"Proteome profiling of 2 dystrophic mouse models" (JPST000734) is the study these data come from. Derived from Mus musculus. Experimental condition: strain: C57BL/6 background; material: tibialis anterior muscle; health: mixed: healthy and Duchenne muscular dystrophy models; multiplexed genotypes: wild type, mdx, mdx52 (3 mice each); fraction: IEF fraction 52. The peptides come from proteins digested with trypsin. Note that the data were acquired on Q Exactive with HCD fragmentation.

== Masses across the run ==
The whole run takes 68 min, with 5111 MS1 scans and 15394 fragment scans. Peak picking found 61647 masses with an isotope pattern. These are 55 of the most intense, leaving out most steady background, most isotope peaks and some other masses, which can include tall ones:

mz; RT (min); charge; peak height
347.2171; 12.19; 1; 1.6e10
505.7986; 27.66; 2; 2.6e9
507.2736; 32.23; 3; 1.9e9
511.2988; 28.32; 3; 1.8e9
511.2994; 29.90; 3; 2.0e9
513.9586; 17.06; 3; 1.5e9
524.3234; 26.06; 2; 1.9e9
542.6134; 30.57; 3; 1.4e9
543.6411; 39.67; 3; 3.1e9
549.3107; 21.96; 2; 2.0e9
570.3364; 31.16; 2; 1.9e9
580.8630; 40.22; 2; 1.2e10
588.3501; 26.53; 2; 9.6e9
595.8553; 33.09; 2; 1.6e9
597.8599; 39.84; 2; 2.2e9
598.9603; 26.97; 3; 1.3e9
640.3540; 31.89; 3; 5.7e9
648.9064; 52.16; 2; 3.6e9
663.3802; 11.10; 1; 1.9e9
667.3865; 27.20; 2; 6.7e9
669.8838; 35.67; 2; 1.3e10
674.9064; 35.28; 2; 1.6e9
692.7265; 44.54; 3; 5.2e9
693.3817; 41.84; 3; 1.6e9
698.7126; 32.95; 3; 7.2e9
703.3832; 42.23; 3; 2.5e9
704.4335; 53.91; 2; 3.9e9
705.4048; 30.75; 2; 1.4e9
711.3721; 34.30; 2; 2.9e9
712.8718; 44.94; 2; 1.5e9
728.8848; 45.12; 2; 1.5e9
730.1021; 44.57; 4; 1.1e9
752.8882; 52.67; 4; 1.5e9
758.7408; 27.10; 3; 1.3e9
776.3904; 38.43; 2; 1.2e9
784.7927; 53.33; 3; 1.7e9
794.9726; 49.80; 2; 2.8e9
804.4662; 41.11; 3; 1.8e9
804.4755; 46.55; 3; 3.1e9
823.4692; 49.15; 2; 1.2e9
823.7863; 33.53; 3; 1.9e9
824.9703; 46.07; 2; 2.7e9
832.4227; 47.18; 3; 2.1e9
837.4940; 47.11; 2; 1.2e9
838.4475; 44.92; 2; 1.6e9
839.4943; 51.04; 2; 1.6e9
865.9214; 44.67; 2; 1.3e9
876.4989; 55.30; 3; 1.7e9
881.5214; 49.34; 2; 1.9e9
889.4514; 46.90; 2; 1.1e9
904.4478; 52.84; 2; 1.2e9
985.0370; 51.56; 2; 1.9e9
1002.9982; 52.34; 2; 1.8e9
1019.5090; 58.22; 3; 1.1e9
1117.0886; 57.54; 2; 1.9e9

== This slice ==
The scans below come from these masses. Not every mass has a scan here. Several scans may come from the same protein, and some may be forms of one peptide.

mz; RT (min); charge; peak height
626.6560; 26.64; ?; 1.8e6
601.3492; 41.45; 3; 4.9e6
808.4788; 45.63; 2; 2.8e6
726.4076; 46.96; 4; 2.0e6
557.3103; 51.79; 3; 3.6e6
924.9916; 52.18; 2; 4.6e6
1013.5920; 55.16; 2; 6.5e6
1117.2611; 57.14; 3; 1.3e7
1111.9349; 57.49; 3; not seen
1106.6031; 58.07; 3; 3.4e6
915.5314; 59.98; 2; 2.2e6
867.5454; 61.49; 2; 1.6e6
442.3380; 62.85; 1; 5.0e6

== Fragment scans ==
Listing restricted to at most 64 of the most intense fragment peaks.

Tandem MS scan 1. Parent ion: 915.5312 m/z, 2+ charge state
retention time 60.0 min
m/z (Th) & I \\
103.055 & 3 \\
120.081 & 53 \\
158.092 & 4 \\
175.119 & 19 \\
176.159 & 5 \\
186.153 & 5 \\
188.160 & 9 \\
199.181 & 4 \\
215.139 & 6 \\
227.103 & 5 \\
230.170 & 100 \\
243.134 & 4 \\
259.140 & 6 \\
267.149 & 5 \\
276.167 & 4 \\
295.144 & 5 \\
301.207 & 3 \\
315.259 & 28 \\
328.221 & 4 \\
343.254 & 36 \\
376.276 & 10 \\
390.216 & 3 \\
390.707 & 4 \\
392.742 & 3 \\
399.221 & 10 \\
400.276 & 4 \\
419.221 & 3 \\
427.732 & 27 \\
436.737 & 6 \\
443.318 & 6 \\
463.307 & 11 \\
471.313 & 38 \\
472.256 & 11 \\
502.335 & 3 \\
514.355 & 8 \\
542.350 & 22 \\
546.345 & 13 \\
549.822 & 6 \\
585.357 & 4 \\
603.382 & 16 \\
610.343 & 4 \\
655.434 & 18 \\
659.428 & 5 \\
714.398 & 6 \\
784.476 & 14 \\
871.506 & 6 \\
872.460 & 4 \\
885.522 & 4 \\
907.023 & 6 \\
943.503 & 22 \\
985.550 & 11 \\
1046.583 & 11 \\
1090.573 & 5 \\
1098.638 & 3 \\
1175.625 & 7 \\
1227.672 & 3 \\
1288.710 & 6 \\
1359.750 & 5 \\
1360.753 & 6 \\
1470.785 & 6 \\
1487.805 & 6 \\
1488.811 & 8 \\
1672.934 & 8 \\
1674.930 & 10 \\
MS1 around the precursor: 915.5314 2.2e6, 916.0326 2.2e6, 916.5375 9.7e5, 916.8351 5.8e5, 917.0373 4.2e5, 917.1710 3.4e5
Proposed sequence: [TMT6plex]-IQALESNLETLLTR
Confidence in the match: very strong
Other possibilities: none
Source protein: TBC1 domain family member 4 (Tbc1d4, Q8BYJ6)
Assignments: 158.092 is y(1)-NH3, 175.119 is y(1), 215.139 is int(TL), 230.170 is intact tag, 243.134 is int(LE), 259.140 is y(2)-NH3, 276.167 is y(2), 315.259 is a(1), 328.221 is int(TLL), 343.254 is b(1), 443.318 is a(2), 471.313 is b(2), 502.335 is y(4), 514.355 is a(3), 542.350 is b(3), 603.382 is y(5), 655.434 is b(4), 784.476 is b(5), 871.506 is b(6), 907.023 is parent-NH3++, 985.550 is b(7), 1046.583 is y(9), 1098.638 is b(8), 1175.625 is y(10), 1227.672 is b(9), 1288.710 is y(11), 1359.750 is y(12), 1360.753 is y(12) isotope, 1470.785 is y(13)-NH3, 1487.805 is y(13), 1488.811 is y(13) isotope

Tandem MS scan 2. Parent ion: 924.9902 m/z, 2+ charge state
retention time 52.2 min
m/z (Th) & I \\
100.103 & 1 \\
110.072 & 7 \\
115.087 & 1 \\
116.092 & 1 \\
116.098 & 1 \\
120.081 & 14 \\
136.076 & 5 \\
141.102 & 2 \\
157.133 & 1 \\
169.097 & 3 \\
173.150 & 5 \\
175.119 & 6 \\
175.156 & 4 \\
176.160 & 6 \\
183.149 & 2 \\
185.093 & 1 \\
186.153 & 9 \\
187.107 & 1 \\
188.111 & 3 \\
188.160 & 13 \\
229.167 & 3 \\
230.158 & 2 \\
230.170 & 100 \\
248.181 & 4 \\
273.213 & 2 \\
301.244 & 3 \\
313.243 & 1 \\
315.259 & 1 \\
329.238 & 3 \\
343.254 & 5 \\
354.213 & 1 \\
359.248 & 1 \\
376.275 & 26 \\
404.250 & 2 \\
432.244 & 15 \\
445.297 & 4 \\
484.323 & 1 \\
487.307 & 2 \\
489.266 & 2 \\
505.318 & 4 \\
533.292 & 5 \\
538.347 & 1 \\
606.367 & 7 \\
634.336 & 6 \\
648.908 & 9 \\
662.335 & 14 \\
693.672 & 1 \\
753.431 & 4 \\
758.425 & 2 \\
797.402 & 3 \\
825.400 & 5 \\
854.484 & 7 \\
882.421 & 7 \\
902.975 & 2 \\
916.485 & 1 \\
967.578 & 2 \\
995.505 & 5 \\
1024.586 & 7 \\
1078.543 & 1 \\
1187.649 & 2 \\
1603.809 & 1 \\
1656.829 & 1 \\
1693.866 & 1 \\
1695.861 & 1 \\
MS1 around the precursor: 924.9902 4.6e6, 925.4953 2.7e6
Proposed sequence: [TMT6plex]-W[Oxidation]TEYGLTFTEK[TMT6plex]
Confidence in the match: strong
Other possibilities: none
Source protein: Non-selective voltage-gated ion channel VDAC1 (Vdac1, Q60932)
Assignments: 120.081 is immonium F, 136.076 is immonium Y, 230.170 is intact tag, 359.248 is y(1)-NH3, 376.275 is y(1), 404.250 is a(1), 432.244 is b(1), 487.307 is y(2)-H2O, 505.318 is y(2), 533.292 is b(2), 606.367 is y(3), 634.336 is a(3), 662.335 is b(3), 753.431 is y(4), 797.402 is a(4), 825.400 is b(4), 854.484 is y(5), 882.421 is b(5), 916.485 is parent-NH3++, 995.505 is b(6), 1024.586 is y(7), 1078.543 is b(7)-H2O, 1187.649 is y(8)

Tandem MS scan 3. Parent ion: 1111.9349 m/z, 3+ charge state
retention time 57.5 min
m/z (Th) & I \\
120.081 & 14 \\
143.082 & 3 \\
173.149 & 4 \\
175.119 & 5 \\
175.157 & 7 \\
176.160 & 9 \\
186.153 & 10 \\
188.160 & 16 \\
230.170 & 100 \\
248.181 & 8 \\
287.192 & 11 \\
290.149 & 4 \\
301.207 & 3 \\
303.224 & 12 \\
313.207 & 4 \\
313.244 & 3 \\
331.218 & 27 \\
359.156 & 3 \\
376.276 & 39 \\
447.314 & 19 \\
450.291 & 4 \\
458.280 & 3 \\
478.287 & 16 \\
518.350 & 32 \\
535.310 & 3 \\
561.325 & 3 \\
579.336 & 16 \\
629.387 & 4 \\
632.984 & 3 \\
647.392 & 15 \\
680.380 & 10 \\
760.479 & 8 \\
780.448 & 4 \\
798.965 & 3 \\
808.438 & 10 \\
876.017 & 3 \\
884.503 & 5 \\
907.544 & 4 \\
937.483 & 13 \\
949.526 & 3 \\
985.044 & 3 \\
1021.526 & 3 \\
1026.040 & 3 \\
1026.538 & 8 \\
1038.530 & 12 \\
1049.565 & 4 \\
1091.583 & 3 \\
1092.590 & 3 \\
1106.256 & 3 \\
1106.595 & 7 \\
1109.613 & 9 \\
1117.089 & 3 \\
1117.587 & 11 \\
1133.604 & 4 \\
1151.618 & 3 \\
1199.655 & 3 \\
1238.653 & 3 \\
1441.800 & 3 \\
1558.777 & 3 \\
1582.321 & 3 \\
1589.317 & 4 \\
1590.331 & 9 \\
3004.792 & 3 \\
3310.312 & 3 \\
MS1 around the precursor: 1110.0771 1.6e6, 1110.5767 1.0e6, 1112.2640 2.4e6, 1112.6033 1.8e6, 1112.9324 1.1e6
Proposed sequence: [TMT6plex]-TFTTQETITNAETAK[TMT6plex]EW[Oxidation]FLEAAK[TMT6plex]
Confidence in the match: strong
Other possibilities: none
Source protein: Glucose-6-phosphate isomerase (Gpi, P06745)
Assignments: 120.081 is immonium F, 143.082 is int(AA), 230.170 is intact tag, 303.224 is a(1), 331.218 is b(1), 359.156 is int(TQE), 376.276 is y(1), 447.314 is y(2), 450.291 is a(2), 478.287 is b(2), 518.350 is y(3), 561.325 is b(3)-H2O, 579.336 is b(3), 629.387 is y(4)-H2O, 647.392 is y(4), 680.380 is b(4), 760.479 is y(5), 780.448 is a(5), 808.438 is b(5), 884.503 is y(11)++, 907.544 is y(6), 937.483 is b(6), 1038.530 is b(7), 1092.590 is y(7)-NH3, 1106.256 is parent-NH3+++, 1106.595 is parent-NH3+++ isotope, 1109.613 is y(7), 1133.604 is b(8)-H2O, 1151.618 is b(8), 1238.653 is y(8)

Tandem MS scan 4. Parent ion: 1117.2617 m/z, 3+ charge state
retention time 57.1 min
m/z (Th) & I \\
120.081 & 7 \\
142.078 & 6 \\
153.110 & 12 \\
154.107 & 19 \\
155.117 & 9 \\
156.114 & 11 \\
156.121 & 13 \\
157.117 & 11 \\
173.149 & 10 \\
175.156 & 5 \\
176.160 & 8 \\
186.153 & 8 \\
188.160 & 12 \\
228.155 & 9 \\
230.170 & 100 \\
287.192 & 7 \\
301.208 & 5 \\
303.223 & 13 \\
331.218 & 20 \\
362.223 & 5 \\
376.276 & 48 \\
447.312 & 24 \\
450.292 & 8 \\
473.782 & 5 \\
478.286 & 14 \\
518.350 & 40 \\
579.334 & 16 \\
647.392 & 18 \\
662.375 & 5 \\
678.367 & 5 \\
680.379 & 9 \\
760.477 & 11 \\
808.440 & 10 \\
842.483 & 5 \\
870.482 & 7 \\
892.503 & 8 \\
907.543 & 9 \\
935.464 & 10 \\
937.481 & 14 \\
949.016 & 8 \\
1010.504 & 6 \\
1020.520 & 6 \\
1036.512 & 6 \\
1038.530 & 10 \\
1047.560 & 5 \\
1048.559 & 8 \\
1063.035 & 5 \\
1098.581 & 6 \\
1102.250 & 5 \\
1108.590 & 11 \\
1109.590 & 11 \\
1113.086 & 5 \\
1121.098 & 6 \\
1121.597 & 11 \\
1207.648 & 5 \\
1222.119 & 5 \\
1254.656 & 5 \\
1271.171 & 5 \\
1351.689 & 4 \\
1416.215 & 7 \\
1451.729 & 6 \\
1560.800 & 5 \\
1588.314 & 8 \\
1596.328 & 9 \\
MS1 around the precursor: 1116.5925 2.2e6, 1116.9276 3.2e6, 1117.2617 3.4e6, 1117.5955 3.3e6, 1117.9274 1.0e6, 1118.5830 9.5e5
Relative to scan 3, the neutral mass is about 15.98 Da heavier. The peaks in common include that scan's b(6), b(7), y(1), y(2), y(3), y(4), y(5) and y(6). Shifted by that mass, divided by the ion's charge: that scan's y(8) to 1254.656, y(11)++ to 892.503.
Proposed sequence: [TMT6plex]-TFTTQETITNAETAK[TMT6plex]EW[Dioxidation]FLEAAK[TMT6plex]
Confidence in the match: strong
Other possibilities: none
Source protein: Glucose-6-phosphate isomerase (Gpi, P06745)
Assignments: 120.081 is immonium F, 230.170 is intact tag, 303.223 is a(1), 331.218 is b(1), 376.276 is y(1), 447.312 is y(2), 450.292 is a(2), 478.286 is b(2), 518.350 is y(3), 579.334 is b(3), 647.392 is y(4), 662.375 is b(4)-H2O, 680.379 is b(4), 760.477 is y(5), 808.440 is b(5), 892.503 is y(11)++, 907.543 is y(6), 937.481 is b(6), 1020.520 is b(7)-H2O, 1038.530 is b(7), 1048.559 is b(15)++, 1108.590 is y(7)-NH3, 1109.590 is y(7)-NH3 isotope, 1113.086 is b(16)++, 1222.119 is b(17)++, 1254.656 is y(8)

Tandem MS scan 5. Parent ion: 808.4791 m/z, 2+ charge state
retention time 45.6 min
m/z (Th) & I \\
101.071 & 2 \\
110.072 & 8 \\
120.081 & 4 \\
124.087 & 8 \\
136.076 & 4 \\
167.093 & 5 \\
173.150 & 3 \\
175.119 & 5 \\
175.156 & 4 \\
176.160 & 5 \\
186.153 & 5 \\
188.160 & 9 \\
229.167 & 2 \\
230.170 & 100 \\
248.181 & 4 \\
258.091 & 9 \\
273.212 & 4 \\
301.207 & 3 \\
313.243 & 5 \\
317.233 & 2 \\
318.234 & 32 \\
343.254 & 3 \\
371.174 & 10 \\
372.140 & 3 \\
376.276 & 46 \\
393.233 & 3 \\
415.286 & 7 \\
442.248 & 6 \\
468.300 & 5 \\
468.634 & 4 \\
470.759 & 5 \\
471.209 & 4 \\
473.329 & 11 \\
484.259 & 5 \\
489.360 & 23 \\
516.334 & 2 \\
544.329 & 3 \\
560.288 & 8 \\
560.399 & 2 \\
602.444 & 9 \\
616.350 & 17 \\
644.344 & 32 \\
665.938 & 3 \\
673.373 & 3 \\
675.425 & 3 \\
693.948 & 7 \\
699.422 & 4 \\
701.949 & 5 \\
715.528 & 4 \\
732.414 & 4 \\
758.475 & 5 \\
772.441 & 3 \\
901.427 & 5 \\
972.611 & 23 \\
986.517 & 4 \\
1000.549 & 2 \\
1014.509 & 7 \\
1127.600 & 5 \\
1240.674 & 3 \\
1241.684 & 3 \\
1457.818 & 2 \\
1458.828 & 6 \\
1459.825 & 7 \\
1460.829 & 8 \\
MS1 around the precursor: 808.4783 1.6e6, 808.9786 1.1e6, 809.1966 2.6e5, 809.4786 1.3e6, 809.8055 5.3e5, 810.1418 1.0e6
Proposed sequence: [TMT6plex]-EGK[Succinyl]PC[Carbamidomethyl]IIIK[TMT6plex]
Confidence in the match: strong
Other possibilities: none
Source protein: Sodium/potassium-transporting ATPase subunit beta-1 (Atp1b1, P14094)
Assignments: 230.170 is intact tag, 371.174 is int(PC[Carbamidomethyl]I), 376.276 is y(1), 484.259 is int(PC[Carbamidomethyl]II), 489.360 is y(2), 602.444 is y(3), 616.350 is a(3), 644.344 is b(3), 715.528 is y(4), 901.427 is b(5), 972.611 is y(6), 986.517 is a(6), 1014.509 is b(6), 1127.600 is b(7), 1240.674 is b(8), 1241.684 is b(8) isotope

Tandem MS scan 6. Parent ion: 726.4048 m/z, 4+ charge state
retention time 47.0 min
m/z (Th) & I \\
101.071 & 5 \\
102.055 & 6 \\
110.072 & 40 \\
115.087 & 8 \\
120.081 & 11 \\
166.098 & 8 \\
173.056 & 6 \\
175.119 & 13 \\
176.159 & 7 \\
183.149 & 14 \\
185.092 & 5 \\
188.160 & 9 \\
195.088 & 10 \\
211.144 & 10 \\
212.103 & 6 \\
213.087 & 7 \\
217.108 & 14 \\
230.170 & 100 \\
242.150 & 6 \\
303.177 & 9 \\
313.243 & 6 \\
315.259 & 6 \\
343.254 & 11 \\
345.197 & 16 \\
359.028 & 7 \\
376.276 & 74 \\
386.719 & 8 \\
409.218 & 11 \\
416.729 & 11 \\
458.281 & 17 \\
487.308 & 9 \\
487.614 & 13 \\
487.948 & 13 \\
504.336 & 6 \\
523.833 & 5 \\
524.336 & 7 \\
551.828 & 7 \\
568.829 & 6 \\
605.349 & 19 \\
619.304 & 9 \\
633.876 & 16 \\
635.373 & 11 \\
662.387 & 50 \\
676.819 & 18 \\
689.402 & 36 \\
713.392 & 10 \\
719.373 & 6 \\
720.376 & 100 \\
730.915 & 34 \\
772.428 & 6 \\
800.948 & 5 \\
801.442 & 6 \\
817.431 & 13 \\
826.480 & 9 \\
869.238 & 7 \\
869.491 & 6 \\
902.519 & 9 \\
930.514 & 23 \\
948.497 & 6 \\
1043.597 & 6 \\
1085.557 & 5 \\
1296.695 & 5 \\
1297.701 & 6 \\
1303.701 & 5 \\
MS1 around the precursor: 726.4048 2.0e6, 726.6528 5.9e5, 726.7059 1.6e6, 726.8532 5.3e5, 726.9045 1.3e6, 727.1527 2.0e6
Proposed sequence: [TMT6plex]-DLFDPIIQDRHGGYK[TMT6plex]PTDK[TMT6plex]
Confidence in the match: very strong
Other possibilities: none
Source protein: Creatine kinase M-type (Ckm, P07310)
Assignments: 101.071 is immonium Q, 110.072 is immonium H, 120.081 is immonium F, 183.149 is int(PI-CO), 185.092 is int(DP-CO), 195.088 is int(HG), 211.144 is int(PI), 213.087 is int(DP), 230.170 is intact tag, 242.150 is int(IQ), 345.197 is b(1), 376.276 is y(1), 458.281 is b(2), 487.614 is y(9)+++, 487.948 is y(9)+++ isotope, 523.833 is y(5)++, 524.336 is y(5)++ isotope, 605.349 is b(3), 633.876 is y(7)++, 635.373 is int(GGYK[TMT6plex]), 662.387 is y(8)++, 689.402 is y(4), 720.376 is b(4), 730.915 is y(9)++, 817.431 is b(5), 902.519 is a(6), 930.514 is b(6), 1043.597 is b(7)

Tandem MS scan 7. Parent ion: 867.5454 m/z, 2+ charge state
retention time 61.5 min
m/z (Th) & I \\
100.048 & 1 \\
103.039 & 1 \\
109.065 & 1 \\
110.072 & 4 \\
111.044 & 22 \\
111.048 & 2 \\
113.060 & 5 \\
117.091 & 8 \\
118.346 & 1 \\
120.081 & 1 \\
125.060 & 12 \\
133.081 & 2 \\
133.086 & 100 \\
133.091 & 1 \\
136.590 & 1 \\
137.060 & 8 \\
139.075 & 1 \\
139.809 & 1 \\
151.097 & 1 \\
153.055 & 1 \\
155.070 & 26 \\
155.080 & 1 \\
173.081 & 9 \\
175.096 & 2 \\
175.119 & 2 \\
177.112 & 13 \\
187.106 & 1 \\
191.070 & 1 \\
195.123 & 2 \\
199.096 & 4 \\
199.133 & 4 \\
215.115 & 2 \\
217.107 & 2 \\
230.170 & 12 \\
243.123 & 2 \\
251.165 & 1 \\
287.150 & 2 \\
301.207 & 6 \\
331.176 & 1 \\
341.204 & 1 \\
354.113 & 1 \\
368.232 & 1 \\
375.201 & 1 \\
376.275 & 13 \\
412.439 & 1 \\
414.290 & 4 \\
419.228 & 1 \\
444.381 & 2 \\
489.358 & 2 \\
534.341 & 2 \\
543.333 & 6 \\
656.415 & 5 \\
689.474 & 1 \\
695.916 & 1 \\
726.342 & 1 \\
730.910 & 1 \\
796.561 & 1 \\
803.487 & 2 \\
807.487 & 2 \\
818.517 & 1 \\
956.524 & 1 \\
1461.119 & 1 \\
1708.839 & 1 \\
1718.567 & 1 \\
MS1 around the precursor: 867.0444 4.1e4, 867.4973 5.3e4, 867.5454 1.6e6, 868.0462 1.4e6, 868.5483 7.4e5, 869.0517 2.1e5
Proposed sequence: [TMT6plex]-ALELFLESLLK[TMT6plex]
Confidence in the match: strong
Other possibilities: none
Source protein: Dr1-associated corepressor (Drap1, Q9D6N5)
Assignments: 120.081 is immonium F, 230.170 is intact tag, 301.207 is b(1), 376.275 is y(1), 414.290 is b(2), 489.358 is y(2), 543.333 is b(3), 656.415 is b(4), 689.474 is y(4), 803.487 is b(5), 818.517 is y(5)

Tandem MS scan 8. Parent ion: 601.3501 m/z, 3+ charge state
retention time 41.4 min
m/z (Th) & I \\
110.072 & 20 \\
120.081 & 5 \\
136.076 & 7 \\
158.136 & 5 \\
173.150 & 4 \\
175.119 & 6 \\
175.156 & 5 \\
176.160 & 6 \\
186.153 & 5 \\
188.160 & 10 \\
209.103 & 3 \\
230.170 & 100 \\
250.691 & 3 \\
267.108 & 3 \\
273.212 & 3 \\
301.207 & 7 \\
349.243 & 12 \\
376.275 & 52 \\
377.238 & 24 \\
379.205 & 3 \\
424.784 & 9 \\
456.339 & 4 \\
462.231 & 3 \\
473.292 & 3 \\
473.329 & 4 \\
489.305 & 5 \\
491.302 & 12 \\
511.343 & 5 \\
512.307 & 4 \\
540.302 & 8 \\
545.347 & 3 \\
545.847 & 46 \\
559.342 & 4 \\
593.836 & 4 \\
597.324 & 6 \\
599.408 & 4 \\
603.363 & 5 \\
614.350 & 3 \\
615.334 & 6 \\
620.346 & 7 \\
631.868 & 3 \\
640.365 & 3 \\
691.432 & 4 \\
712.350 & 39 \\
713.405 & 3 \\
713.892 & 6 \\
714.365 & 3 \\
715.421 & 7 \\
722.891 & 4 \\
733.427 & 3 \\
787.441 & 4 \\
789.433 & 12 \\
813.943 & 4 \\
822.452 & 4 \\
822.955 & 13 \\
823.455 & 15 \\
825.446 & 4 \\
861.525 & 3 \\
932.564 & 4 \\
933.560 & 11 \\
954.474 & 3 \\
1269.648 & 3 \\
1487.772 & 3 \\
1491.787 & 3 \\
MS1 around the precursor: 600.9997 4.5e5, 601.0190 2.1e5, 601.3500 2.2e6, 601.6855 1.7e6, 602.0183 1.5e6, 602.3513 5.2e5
Proposed sequence: [TMT6plex]-FYGDLEK[TMT6plex]DK[TMT6plex]
Confidence in the match: very strong
Other possibilities: none
Source protein: Calreticulin (Calr, P14211)
Assignments: 120.081 is immonium F, 136.076 is immonium Y, 230.170 is intact tag, 349.243 is a(1), 376.275 is y(1), 377.238 is b(1), 424.784 is y(3)++, 473.292 is y(2)-H2O, 489.305 is y(4)++, 491.302 is y(2), 512.307 is a(2), 540.302 is b(2), 545.847 is y(5)++, 597.324 is b(3), 603.363 is y(6)++, 631.868 is y(7)++, 712.350 is b(4), 713.405 is y(8)++, 715.421 is int(DLEK[TMT6plex]), 954.474 is b(6)

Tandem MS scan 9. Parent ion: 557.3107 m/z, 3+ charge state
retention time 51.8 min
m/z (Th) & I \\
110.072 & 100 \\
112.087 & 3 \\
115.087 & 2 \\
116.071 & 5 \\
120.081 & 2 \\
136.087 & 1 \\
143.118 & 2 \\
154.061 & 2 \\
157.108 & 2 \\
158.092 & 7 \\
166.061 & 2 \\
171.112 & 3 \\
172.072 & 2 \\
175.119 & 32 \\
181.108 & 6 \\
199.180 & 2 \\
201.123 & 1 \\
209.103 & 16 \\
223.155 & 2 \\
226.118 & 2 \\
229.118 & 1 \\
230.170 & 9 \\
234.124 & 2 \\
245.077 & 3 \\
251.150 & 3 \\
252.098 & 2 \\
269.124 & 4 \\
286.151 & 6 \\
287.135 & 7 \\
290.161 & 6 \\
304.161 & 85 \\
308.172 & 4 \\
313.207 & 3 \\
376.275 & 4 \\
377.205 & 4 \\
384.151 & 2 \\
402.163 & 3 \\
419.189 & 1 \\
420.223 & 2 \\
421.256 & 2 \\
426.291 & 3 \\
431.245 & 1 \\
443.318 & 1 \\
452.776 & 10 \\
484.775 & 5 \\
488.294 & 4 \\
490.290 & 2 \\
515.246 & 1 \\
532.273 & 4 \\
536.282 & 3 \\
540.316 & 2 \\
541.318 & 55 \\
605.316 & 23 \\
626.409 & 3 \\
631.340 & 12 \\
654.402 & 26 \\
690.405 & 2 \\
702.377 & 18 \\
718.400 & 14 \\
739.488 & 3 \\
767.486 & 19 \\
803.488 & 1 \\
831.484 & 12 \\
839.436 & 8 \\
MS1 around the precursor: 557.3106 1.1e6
Proposed sequence: [TMT6plex]-M[Oxidation]LDIIHAVIDER
Confidence in the match: very strong
Other possibilities: none
Source protein: Propionyl-CoA carboxylase beta chain, mitochondrial (Pccb, Q99MN9)
Assignments: 110.072 is immonium H, 112.087 is immonium R-NH3, 143.118 is int(AV-CO), 157.108 is y(1)-H2O, 158.092 is y(1)-NH3, 171.112 is int(AV), 175.119 is y(1), 181.108 is int(HA-CO), 201.123 is int(LD-CO), 209.103 is int(HA), 223.155 is int(IH-CO), 229.118 is int(LD), 230.170 is intact tag, 245.077 is int(DE), 251.150 is int(IH), 286.151 is y(2)-H2O, 287.135 is y(2)-NH3, 304.161 is y(2), 308.172 is int(HAV), 377.205 is b(1), 402.163 is y(3)-NH3, 419.189 is y(3), 420.223 is y(7)++, 421.256 is int(IHAV), 426.291 is b(2)-CH4SO, 484.775 is b(6)++, 490.290 is b(2), 515.246 is y(4)-NH3, 532.273 is y(4), 541.318 is b(3)-CH4SO, 605.316 is b(3), 631.340 is y(5), 654.402 is b(4)-CH4SO, 690.405 is a(4), 702.377 is y(6), 718.400 is b(4), 767.486 is b(5)-CH4SO, 803.488 is a(5), 831.484 is b(5), 839.436 is y(7)

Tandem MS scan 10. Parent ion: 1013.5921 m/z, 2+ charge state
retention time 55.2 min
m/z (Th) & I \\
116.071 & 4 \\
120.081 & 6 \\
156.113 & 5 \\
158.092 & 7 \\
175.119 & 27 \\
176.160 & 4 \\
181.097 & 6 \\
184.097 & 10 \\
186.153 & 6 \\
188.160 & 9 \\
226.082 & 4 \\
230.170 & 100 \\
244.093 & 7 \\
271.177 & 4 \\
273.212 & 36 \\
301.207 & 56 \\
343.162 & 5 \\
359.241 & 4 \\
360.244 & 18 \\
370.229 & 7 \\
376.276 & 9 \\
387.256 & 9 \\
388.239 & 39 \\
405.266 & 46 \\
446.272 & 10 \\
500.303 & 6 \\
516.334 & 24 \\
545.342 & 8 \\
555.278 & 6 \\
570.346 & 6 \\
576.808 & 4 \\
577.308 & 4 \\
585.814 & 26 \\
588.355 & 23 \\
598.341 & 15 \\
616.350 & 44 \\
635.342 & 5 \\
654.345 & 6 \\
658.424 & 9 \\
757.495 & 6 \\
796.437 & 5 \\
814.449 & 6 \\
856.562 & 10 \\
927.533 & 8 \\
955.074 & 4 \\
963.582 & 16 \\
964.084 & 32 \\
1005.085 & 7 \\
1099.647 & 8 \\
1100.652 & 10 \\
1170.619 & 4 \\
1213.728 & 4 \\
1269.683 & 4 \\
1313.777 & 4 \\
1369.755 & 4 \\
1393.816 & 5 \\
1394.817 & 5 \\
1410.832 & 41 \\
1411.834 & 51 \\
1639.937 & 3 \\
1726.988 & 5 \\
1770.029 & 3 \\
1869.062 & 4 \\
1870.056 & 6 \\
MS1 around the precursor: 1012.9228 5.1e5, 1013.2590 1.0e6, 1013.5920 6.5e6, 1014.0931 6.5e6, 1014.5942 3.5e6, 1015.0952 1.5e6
Proposed sequence: [TMT6plex]-ASK[Succinyl]PTLNEVVIVSAIR
Confidence in the match: strong
Other possibilities: none
Source protein: Acetyl-CoA acetyltransferase, mitochondrial (Acat1, Q8QZT1)
Assignments: 158.092 is y(1)-NH3, 175.119 is y(1), 226.082 is int(NE-H2O), 230.170 is intact tag, 244.093 is int(NE), 271.177 is y(2)-NH3, 273.212 is a(1), 301.207 is b(1), 343.162 is int(NEV), 359.241 is y(3), 360.244 is a(2), 370.229 is b(2)-H2O, 388.239 is b(2), 446.272 is y(4), 545.342 is y(5), 555.278 is int(PTLNE), 576.808 is b(8)-H2O++, 577.308 is b(8)-H2O++ isotope, 585.814 is b(8)++, 588.355 is a(3), 598.341 is b(3)-H2O, 616.350 is b(3), 635.342 is b(9)++, 654.345 is int(PTLNEV), 658.424 is y(6), 757.495 is y(7), 796.437 is b(5)-H2O, 814.449 is b(5), 856.562 is y(8), 927.533 is b(6), 1005.085 is parent-NH3++, 1099.647 is y(10), 1100.652 is y(10) isotope, 1170.619 is b(8), 1269.683 is b(9), 1313.777 is y(12), 1393.816 is y(13)-NH3, 1394.817 is y(13)-NH3 isotope, 1410.832 is y(13), 1411.834 is y(13) isotope

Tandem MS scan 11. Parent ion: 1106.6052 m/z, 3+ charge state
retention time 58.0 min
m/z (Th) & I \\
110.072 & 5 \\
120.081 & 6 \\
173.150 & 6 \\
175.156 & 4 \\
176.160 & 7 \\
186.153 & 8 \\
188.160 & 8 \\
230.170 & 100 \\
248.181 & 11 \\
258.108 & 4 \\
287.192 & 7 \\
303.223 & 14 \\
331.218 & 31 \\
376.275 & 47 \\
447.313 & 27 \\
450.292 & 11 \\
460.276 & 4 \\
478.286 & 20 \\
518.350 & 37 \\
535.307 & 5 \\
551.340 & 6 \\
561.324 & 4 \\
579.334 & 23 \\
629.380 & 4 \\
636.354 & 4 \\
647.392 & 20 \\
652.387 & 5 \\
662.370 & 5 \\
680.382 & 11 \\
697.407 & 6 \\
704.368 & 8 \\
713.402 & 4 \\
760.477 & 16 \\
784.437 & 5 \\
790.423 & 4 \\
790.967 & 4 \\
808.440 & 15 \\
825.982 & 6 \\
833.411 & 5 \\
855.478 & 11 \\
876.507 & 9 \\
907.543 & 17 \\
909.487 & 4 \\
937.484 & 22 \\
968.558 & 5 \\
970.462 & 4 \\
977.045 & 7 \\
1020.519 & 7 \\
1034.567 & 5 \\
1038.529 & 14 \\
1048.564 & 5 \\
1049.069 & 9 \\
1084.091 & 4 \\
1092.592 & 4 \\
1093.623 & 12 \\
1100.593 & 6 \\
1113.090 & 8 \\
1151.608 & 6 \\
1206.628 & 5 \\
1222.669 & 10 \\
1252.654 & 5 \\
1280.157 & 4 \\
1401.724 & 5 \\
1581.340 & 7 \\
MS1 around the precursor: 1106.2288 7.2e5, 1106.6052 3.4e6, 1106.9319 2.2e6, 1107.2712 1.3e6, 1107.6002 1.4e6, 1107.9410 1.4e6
Compared with scan 3, this peptide measures about 15.99 Da lighter. The peaks in common include that scan's b(7), b(8), y(1), y(2), y(3), y(4), y(5) and y(6). Shifted by that mass, divided by the ion's charge: that scan's y(7) to 1093.623, y(8) to 1222.669, y(11)++ to 876.507.
Proposed sequence: [TMT6plex]-TFTTQETITNAETAK[TMT6plex]EWFLEAAK[TMT6plex]
Confidence in the match: very strong
Other possibilities: none
Source protein: Glucose-6-phosphate isomerase (Gpi, P06745)
Assignments: 120.081 is immonium F, 230.170 is intact tag, 258.108 is int(QE), 303.223 is a(1), 331.218 is b(1), 376.275 is y(1), 447.313 is y(2), 450.292 is a(2), 460.276 is b(2)-H2O, 478.286 is b(2), 518.350 is y(3), 551.340 is a(3), 561.324 is b(3)-H2O, 579.334 is b(3), 629.380 is y(4)-H2O, 647.392 is y(4), 652.387 is a(4), 662.370 is b(4)-H2O, 680.382 is b(4), 760.477 is y(5), 790.423 is b(5)-H2O, 808.440 is b(5), 825.982 is y(10)++, 876.507 is y(11)++, 907.543 is y(6), 909.487 is a(6), 937.484 is b(6), 1020.519 is b(7)-H2O, 1038.529 is b(7), 1048.564 is b(15)++, 1049.069 is b(15)++ isotope, 1084.091 is y(15)++, 1093.623 is y(7), 1100.593 is parent-H2O+++, 1113.090 is b(16)++, 1151.608 is b(8), 1222.669 is y(8), 1252.654 is b(9)

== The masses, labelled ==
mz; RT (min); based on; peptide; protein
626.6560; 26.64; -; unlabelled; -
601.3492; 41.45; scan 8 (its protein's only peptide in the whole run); [TMT6plex]-FYGDLEK[TMT6plex]DK[TMT6plex]; Calr (rests on one peptide)
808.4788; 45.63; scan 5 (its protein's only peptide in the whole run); [TMT6plex]-EGK[Succinyl]PC[Carbamidomethyl]IIIK[TMT6plex]; Atp1b1 (rests on one peptide)
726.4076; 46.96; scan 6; [TMT6plex]-DLFDPIIQDRHGGYK[TMT6plex]PTDK[TMT6plex]; Ckm
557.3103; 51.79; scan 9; [TMT6plex]-M[Oxidation]LDIIHAVIDER; Pccb
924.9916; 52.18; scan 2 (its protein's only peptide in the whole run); [TMT6plex]-W[Oxidation]TEYGLTFTEK[TMT6plex]; Vdac1 (rests on one peptide)
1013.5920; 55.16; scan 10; [TMT6plex]-ASK[Succinyl]PTLNEVVIVSAIR; Acat1
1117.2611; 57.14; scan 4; [TMT6plex]-TFTTQETITNAETAK[TMT6plex]EW[Dioxidation]FLEAAK[TMT6plex]; Gpi
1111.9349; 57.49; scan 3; [TMT6plex]-TFTTQETITNAETAK[TMT6plex]EW[Oxidation]FLEAAK[TMT6plex]; Gpi
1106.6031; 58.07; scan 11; [TMT6plex]-TFTTQETITNAETAK[TMT6plex]EWFLEAAK[TMT6plex]; Gpi
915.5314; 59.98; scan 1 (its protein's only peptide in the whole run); [TMT6plex]-IQALESNLETLLTR; Tbc1d4 (rests on one peptide)
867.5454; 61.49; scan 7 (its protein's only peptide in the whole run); [TMT6plex]-ALELFLESLLK[TMT6plex]; Drap1 (rests on one peptide)
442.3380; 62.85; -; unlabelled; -